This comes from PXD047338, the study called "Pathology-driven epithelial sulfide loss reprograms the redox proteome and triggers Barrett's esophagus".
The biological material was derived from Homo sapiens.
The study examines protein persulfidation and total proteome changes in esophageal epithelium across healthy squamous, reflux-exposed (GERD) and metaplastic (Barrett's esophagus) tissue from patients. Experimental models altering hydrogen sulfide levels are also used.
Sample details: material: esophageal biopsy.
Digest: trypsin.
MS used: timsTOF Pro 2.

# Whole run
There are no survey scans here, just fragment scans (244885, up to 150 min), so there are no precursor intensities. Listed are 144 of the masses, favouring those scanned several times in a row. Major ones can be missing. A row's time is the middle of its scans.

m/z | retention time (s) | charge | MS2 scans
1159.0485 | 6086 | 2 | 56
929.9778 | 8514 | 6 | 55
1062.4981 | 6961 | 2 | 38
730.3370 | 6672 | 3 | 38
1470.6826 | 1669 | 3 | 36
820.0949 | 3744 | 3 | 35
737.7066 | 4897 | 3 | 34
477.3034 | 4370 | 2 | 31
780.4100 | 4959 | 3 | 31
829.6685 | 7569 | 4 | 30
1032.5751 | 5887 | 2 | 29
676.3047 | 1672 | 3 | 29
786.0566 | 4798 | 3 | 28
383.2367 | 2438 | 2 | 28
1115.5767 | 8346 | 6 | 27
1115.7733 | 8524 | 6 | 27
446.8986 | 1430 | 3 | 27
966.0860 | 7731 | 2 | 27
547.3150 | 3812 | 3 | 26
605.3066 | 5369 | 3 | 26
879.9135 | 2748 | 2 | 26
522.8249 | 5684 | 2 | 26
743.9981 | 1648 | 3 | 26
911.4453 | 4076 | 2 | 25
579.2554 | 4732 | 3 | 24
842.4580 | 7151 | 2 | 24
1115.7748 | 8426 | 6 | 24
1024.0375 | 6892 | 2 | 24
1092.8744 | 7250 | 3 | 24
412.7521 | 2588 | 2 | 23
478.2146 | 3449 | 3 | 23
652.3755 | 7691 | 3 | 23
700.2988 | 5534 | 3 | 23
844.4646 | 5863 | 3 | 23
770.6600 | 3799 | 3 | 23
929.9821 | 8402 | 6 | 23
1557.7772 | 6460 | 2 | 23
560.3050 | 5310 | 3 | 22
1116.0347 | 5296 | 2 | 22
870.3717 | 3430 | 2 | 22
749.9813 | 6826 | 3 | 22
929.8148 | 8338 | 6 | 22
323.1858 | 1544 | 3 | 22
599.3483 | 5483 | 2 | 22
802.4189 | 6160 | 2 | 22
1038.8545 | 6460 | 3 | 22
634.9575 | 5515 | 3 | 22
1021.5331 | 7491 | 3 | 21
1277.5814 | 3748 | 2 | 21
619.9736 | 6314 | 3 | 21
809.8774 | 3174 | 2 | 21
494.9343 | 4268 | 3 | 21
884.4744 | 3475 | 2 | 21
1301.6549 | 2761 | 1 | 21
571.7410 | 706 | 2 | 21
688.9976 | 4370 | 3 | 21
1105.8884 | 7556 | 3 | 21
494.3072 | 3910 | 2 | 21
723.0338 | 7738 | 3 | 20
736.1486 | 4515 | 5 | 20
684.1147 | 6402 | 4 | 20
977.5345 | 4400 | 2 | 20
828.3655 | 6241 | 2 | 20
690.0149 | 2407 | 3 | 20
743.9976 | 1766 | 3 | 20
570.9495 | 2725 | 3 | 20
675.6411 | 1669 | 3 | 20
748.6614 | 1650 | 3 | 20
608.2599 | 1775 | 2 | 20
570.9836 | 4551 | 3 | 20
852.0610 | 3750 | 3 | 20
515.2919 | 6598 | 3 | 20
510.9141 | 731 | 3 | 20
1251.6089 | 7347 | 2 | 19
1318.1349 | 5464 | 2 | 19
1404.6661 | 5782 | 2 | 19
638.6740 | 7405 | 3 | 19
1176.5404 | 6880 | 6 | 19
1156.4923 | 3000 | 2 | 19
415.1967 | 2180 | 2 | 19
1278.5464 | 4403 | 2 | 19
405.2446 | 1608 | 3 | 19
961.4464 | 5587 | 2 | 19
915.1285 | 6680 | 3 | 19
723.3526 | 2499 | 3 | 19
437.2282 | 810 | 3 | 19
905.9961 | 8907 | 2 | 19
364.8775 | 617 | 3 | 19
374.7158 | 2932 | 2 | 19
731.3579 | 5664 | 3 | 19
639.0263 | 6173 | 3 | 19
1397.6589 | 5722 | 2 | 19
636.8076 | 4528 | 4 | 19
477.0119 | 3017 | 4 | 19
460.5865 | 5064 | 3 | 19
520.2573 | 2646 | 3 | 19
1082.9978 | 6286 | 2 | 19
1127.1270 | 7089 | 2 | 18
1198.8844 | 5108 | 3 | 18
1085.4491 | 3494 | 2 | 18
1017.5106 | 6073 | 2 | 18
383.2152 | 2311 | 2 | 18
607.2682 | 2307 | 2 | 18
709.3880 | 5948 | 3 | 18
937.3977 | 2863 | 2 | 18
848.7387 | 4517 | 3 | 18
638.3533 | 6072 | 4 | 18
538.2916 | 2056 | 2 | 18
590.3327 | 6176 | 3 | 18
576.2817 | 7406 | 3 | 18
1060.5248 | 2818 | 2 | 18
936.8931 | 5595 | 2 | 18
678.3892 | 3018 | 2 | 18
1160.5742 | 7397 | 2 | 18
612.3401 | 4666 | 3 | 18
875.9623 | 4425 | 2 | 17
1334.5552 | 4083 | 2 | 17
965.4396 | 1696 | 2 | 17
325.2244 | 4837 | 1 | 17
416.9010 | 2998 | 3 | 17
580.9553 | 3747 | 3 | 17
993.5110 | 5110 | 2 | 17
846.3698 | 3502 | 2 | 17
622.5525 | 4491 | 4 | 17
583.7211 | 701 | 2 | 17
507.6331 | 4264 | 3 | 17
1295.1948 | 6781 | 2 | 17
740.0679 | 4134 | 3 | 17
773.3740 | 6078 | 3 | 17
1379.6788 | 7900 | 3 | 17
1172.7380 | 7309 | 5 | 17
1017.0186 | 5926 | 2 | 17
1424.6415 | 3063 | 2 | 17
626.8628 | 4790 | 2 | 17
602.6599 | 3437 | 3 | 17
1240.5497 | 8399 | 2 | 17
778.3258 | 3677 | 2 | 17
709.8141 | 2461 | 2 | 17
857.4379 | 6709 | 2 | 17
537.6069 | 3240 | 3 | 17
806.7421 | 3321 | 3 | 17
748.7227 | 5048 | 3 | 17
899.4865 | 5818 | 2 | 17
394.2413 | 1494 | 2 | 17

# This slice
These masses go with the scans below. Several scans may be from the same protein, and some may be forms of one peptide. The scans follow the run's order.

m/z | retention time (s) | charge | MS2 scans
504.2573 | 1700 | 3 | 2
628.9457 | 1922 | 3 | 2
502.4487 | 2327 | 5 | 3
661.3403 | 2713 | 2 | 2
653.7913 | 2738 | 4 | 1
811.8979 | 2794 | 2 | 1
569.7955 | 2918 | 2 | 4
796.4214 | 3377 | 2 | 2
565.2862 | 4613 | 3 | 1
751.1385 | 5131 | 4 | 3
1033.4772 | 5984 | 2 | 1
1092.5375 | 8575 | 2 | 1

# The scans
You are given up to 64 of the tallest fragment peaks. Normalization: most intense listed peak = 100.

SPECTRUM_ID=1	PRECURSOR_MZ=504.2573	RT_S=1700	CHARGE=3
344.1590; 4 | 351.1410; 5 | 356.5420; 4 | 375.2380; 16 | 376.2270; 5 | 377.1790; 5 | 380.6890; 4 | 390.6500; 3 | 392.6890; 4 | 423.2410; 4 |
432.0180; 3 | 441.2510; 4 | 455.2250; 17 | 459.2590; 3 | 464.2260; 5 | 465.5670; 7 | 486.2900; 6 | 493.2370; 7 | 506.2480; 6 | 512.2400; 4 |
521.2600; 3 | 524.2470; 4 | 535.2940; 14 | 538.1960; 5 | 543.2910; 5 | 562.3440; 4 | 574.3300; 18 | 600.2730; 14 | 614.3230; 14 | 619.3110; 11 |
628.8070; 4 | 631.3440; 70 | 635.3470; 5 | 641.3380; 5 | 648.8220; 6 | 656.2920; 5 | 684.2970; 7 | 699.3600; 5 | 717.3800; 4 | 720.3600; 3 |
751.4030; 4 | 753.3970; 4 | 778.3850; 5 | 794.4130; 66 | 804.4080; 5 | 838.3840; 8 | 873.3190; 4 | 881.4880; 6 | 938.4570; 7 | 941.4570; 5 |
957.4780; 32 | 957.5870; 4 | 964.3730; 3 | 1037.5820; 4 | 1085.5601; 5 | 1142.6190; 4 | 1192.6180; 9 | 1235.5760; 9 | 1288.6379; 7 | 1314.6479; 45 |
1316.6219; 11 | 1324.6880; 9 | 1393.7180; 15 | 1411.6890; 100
ID: VPNDKYYGAQTVR - very high, 99%
Fragment matches:
- 1411.6890: y12
- 631.3440: y6
- 794.4130: y7
- 1314.6479: y11
- 957.4780: y8
- 574.3300: y5
- 455.2250: internal-KYY
- 375.2380: y3
- 614.3230: y6-17
- 648.8220: y11-18^2
- 543.2910: y9^2
- 699.3600: b6-18
- 1085.5601: y9

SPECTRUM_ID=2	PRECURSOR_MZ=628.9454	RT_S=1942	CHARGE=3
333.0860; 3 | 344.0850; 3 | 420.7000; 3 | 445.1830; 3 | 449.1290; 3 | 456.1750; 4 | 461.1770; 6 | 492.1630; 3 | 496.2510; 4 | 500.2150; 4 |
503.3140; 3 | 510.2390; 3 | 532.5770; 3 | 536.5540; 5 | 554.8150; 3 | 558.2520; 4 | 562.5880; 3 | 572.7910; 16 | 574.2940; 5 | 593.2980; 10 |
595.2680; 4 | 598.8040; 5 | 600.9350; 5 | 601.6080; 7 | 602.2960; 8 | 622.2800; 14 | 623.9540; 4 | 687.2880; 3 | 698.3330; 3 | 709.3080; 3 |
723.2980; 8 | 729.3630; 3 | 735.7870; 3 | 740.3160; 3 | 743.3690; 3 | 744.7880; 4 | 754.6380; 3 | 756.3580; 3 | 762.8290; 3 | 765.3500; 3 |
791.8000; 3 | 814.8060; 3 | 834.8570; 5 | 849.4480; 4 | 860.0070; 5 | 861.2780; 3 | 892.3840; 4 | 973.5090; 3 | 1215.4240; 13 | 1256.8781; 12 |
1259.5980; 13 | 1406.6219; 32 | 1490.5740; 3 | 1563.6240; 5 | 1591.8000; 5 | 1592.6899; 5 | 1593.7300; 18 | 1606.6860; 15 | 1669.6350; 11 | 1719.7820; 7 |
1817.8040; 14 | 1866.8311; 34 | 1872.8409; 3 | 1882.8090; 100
ID: EYWM[+15.9949]DPEGEM[+15.9949]KPGRK - high, 90%
Fragment matches:
- 1406.6219: y12
- 572.7910: y10^2
- 1259.5980: y11
- 461.1770: b3-18
- 1592.6899: y13
- 791.8000: b13^2

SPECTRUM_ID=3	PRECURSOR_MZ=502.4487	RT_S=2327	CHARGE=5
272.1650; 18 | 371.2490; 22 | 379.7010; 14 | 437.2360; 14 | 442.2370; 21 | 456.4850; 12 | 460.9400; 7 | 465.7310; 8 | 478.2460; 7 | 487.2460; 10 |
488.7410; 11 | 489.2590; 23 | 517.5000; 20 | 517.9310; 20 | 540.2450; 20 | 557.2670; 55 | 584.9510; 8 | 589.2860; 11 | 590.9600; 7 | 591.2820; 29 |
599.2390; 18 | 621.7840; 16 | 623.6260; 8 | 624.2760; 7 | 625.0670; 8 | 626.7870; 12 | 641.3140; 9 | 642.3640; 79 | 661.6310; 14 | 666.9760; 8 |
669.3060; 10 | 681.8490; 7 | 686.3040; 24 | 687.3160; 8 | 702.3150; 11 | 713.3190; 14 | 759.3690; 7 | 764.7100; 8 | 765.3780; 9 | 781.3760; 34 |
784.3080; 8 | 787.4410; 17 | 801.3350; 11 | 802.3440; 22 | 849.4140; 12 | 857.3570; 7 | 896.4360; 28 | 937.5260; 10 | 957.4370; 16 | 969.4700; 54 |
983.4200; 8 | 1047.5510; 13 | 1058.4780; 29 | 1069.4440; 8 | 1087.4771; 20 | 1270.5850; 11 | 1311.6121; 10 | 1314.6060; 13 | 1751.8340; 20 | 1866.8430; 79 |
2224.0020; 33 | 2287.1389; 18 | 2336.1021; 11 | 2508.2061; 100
ID: unidentified

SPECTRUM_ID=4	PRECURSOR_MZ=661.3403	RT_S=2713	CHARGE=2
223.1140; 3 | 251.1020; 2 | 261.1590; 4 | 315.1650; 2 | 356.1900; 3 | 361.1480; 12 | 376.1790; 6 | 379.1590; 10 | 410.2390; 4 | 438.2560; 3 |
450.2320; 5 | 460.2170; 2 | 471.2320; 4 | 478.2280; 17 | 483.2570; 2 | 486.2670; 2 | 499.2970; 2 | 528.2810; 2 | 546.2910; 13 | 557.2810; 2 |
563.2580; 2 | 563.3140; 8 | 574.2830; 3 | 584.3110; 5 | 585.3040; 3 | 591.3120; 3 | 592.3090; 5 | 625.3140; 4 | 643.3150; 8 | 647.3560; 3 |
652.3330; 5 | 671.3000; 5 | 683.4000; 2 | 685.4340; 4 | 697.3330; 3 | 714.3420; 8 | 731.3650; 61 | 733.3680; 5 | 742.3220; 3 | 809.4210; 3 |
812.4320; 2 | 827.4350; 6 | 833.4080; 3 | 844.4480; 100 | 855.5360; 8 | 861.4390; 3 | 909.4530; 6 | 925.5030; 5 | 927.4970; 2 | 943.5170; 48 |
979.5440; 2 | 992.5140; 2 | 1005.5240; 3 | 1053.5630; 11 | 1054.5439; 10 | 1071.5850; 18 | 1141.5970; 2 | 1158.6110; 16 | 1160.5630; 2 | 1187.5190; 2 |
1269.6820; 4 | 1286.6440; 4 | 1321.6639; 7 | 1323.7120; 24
ID: YSQVLANGLDNK - very high, 99%
Fragment matches:
- 844.4480: y8
- 731.3650: y7
- 943.5170: y9
- 1071.5850: y10
- 478.2280: b4
- 1158.6110: y11
- 546.2910: y5
- 361.1480: b3-18
- 1053.5630: y10-18
- 379.1590: b3
- 1054.5439: y10-17
- 714.3420: y7-17
- 563.3140: a5
- 1321.6639: p
- 376.1790: y3
- 827.4350: y8-17
- 450.2320: a4
- 652.3330: p-18^2
- 925.5030: y9-18
- 261.1590: y2
- 574.2830: b5-17
- 356.1900: internal-LANG
- 591.3120: b5
- 833.4080: b8
- 251.1020: b2
- 528.2810: y5-18
- 1141.5970: y11-17
- 460.2170: b4-18
- 315.1650: internal-SQV

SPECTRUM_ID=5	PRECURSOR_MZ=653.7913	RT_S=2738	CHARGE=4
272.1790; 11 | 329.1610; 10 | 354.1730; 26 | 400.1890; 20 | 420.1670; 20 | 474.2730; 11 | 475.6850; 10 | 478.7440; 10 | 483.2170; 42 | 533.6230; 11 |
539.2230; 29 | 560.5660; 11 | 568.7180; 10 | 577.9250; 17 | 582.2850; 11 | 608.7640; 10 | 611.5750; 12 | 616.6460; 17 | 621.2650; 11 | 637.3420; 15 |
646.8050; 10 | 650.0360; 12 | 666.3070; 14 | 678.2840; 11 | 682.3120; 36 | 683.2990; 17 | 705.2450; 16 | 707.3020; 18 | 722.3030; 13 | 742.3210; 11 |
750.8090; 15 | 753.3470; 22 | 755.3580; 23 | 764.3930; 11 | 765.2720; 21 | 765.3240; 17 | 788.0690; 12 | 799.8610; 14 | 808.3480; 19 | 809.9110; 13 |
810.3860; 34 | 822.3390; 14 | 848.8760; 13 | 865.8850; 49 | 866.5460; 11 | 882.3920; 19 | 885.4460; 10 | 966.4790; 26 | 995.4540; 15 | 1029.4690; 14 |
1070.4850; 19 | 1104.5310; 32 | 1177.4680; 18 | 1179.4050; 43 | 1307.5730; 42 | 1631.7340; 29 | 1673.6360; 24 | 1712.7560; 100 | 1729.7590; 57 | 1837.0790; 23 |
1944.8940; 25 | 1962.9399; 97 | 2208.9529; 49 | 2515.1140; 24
ID: AQEAPGQAEPPAAAEVQGAGNENEPR with an aluminium ion in place of three protons (+23.958 Da); the site is not settled - low, 40%
Fragment matches:
- 1712.7560: y17-18
- 865.8850: y17^2
- 483.2170: internal-PGQAE
- 682.3120: b7
- 539.2230: y4
- 354.1730: internal-APGQ
- 1944.8940: b21
- 753.3470: b8
- 765.2720: y6-17
- 420.1670: y7^2
- 400.1890: b4
- 882.3920: b9
- 808.3480: y16-18^2
- 1177.4680: y11-17
- 475.6850: y9-17^2

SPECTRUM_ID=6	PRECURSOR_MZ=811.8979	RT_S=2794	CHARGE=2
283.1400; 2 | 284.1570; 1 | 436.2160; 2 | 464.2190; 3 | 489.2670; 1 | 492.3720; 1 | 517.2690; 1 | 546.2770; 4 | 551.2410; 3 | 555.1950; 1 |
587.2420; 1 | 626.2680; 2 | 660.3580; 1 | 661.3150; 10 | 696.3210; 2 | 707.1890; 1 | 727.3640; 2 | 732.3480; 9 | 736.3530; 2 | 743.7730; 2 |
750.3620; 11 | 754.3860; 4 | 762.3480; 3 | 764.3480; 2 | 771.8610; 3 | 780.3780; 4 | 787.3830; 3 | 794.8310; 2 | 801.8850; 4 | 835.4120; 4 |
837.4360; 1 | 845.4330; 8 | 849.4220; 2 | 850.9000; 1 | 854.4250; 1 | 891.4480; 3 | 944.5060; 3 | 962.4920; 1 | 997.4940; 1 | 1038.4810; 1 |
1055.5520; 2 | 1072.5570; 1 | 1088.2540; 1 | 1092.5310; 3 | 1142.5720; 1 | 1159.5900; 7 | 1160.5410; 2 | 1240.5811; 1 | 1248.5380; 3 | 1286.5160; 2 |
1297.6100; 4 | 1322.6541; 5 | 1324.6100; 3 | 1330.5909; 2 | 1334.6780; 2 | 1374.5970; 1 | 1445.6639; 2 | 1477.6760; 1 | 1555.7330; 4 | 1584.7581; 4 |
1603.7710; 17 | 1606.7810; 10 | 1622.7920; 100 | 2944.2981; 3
ID: DGKYSQVLAN[+0.9840]GLDNK - very high, 98%
Fragment matches:
- 1622.7920: p
- 661.3150: y6
- 732.3480: y7
- 845.4330: y8
- 1159.5900: y11
- 1322.6541: y12
- 754.3860: y14^2
- 944.5060: y9
- 464.2190: b4
- 551.2410: b5
- 891.4480: b8
- 283.1400: b3-18
- 1055.5520: y10-17
- 436.2160: a4
- 1072.5570: y10
- 489.2670: y4
- 962.4920: b9
- 1142.5720: y11-17

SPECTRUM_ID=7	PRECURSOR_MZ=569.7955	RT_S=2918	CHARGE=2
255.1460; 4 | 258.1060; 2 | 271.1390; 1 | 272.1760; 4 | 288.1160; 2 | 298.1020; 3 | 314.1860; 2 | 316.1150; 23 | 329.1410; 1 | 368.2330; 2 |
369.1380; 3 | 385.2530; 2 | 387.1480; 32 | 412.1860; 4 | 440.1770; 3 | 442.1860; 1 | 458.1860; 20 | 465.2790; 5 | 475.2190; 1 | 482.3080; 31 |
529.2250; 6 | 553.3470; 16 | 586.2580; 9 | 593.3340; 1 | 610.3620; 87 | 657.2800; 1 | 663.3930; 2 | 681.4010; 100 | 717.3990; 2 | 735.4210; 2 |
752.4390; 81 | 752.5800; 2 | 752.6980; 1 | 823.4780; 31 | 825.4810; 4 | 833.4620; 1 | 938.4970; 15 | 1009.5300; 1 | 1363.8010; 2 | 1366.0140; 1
ID: [+42.0106]-SADAAAGAPLPR - very high, 99%
Fragment matches:
- 681.4010: y7
- 610.3620: y6
- 752.4390: y8
- 387.1480: b4
- 823.4780: y9
- 482.3080: y4
- 316.1150: b3
- 458.1860: b5
- 553.3470: y5
- 938.4970: y10
- 586.2580: b7
- 529.2250: b6
- 465.2790: y4-17
- 255.1460: y2-17
- 272.1760: y2
- 369.1380: b4-18
- 298.1020: b3-18
- 440.1770: b5-18
- 288.1160: a3
- 368.2330: y3-17
- 735.4210: y8-17
- 258.1060: internal-ADA
- 385.2530: y3
- 1009.5300: y11
- 271.1390: internal-AAAG
- 657.2800: b8
- 593.3340: y6-17

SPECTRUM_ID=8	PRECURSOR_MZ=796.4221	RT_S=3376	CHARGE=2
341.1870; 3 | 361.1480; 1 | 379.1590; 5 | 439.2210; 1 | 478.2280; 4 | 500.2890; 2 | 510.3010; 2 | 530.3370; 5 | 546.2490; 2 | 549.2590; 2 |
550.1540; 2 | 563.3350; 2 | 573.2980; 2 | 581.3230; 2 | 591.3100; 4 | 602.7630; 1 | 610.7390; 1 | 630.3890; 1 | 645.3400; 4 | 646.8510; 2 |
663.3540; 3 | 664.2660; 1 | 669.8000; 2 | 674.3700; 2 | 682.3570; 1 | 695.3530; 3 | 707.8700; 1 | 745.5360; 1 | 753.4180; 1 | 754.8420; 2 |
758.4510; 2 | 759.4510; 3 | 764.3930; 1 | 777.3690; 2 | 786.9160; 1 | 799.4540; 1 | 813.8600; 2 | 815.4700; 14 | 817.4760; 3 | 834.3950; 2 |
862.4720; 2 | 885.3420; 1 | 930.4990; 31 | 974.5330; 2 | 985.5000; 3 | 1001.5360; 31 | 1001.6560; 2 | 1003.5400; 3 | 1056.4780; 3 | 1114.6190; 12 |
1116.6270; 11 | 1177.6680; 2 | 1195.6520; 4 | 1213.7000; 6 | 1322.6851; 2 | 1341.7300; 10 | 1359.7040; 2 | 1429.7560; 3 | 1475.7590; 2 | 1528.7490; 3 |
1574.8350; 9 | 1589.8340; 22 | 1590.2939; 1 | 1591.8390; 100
Compared with scan 4, the neutral mass is about 270.16 Da heavier. The peaks in common include that scan's b3, b4 and b5. Shifted by that mass: that scan's y7 to 1001.5360 (y9 here), y8 to 1114.6190 (y10 here), y9 to 1213.7000 (y11 here), y10 to 1341.7300 (y12 here).
ID: YSQVLAN[+0.9840]GLDNKLR - very high, 99%
Fragment matches:
- 1591.8390: p
- 930.4990: y8
- 1001.5360: y9
- 815.4700: y7
- 1114.6190: y10
- 1341.7300: y12
- 1213.7000: y11
- 530.3370: y4
- 379.1590: b3
- 478.2280: b4
- 591.3100: b5
- 777.3690: b7
- 573.2980: b5-18
- 834.3950: b8
- 758.4510: y6
- 361.1480: b3-18

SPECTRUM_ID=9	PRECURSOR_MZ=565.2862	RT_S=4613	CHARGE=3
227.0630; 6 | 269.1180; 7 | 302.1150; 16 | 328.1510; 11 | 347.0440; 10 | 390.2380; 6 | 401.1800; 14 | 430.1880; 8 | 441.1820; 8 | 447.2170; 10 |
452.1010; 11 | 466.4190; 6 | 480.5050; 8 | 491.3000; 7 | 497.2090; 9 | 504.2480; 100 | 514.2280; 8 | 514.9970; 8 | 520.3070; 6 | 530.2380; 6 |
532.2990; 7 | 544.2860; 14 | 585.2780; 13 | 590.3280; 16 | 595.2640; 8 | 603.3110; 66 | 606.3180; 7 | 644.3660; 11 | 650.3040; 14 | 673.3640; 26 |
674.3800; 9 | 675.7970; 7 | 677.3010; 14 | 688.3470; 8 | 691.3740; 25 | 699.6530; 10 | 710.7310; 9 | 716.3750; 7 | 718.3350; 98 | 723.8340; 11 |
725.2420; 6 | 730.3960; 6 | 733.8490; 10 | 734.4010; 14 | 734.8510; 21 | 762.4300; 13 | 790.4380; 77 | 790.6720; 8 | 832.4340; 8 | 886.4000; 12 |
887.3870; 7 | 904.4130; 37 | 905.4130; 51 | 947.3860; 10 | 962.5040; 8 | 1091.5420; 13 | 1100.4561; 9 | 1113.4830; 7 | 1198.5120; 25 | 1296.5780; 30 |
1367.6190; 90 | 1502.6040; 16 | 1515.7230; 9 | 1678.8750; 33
ID: KNISFTVWDVGGQDK - very high, 99%
Fragment matches:
- 504.2480: y5
- 718.3350: y7
- 790.4380: b7
- 603.3110: y6
- 904.4130: y8
- 673.3640: b6-18
- 691.3740: b6
- 302.1150: internal-WD
- 590.3280: b5
- 401.1800: internal-VWD
- 1091.5420: b9
- 886.4000: y8-18
- 447.2170: y4
- 430.1880: y4-17
- 887.3870: y8-17

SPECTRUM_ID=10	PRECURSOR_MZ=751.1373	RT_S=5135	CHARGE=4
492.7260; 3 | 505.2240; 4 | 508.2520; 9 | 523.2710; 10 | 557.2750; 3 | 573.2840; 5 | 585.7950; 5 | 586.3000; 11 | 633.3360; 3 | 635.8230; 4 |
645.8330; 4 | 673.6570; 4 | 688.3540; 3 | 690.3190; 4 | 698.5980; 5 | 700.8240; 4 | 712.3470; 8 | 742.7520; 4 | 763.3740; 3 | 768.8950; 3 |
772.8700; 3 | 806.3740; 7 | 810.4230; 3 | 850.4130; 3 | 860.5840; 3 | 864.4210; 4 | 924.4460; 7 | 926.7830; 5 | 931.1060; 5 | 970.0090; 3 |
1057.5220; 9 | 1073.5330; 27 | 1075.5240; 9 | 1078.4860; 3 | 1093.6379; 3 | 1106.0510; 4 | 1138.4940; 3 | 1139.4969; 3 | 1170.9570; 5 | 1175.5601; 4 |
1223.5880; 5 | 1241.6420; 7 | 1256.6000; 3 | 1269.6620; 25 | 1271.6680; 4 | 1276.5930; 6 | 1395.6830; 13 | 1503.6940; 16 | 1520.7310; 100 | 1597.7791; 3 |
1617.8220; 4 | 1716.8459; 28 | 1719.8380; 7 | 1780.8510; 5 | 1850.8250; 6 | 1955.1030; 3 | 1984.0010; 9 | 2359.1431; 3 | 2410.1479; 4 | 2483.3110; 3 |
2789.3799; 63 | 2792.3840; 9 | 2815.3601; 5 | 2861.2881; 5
ID: VIPSQEHLNGPLPVPFTN[+0.9840]GEIQKENSR - moderate, 80%; else VIPSQEHLNGPLPVPFTNGEIQ[+0.9840]KENSR - very low, 5%
The doubt is over which residue is modified.
Fragment matches, assuming the first:
- 1520.7310: y13
- 2789.3799: y25
- 1716.8459: y15
- 1503.6940: y13-17
- 508.2520: internal-QEHL
- 1057.5220: b10-18
- 1984.0010: y18
- 712.3470: y12^2
- 1276.5930: y11
- 1175.5601: y10
- 633.3360: y5
- 850.4130: y15-17^2

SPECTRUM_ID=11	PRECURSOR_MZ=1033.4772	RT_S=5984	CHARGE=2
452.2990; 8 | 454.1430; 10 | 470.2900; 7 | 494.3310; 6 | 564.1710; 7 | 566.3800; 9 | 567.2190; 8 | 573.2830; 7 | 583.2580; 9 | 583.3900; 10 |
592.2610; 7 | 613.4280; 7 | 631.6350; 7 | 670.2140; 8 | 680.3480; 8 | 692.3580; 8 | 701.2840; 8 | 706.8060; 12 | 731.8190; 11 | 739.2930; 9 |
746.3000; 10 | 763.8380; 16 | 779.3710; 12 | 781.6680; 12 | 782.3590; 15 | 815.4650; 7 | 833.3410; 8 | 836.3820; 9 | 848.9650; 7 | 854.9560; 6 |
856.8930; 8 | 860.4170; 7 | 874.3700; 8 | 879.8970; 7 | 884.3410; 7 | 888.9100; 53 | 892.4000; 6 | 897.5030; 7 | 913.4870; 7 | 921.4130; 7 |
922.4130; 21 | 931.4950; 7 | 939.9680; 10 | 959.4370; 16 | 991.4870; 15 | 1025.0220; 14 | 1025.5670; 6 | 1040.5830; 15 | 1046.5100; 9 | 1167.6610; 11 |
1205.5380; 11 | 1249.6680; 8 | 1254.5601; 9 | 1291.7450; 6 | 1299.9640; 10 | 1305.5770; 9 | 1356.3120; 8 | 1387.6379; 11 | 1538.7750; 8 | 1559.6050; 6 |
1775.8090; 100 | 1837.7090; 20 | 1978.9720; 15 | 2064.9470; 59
ID: no reliable match

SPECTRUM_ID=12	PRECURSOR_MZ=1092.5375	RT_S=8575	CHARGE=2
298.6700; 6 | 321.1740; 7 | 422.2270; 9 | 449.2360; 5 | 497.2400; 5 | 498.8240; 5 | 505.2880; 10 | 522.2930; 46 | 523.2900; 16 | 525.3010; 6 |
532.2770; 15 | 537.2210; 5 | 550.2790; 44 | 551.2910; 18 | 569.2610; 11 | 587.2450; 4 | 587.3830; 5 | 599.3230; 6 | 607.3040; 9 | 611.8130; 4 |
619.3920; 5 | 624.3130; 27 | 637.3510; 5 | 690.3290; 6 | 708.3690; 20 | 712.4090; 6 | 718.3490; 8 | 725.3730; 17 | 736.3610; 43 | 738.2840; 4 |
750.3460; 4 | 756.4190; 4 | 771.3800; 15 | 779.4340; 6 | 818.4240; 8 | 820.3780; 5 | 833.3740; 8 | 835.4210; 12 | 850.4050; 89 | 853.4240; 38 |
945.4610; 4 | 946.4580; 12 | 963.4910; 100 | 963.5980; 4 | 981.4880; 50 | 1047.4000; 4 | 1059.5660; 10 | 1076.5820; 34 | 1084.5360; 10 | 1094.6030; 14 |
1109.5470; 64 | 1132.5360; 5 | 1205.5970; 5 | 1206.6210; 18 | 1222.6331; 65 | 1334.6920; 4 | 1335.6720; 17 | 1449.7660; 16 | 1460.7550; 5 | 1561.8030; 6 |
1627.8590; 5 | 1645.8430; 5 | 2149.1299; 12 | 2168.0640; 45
ID: none found

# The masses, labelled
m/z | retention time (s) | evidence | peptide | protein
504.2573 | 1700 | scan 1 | VPNDKYYGAQTVR | FH
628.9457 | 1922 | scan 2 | EYWM[+15.9949]DPEGEM[+15.9949]KPGRK | SUB1
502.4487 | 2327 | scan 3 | not assigned | -
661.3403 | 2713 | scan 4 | YSQVLANGLDNK | RPS18
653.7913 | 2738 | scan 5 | AQEAPGQAEPPAAAEVQGAGNENEPR + an aluminium ion in place of three protons (+23.958 Da) (site open) (only a guess) | NHERF1, if the peptide is right
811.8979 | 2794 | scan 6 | DGKYSQVLAN[+0.9840]GLDNK | RPS18
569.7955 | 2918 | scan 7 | [+42.0106]-SADAAAGAPLPR | NHERF1
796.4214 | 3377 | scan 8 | YSQVLAN[+0.9840]GLDNKLR | RPS18
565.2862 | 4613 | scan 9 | KNISFTVWDVGGQDK | ARF1 (or a close relative)
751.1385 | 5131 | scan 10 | VIPSQEHLNGPLPVPFTN[+0.9840]GEIQKENSR (site uncertain) | NHERF1
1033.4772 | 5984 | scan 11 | not assigned | -
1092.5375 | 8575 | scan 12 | not assigned | -

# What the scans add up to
- Scans 4, 6 and 8: 3 peptides of Small ribosomal subunit protein uS13 (RPS18, P62269). These scans cover residues 92-108 of its 152 residues.
- Scans 7 and 10: 2 peptides of Na(+)/H(+) exchange regulatory cofactor NHE-RF1 (NHERF1, O14745). These scans cover residues 2-13 and 244-270 of its 358 residues. Scan 5 may belong here too.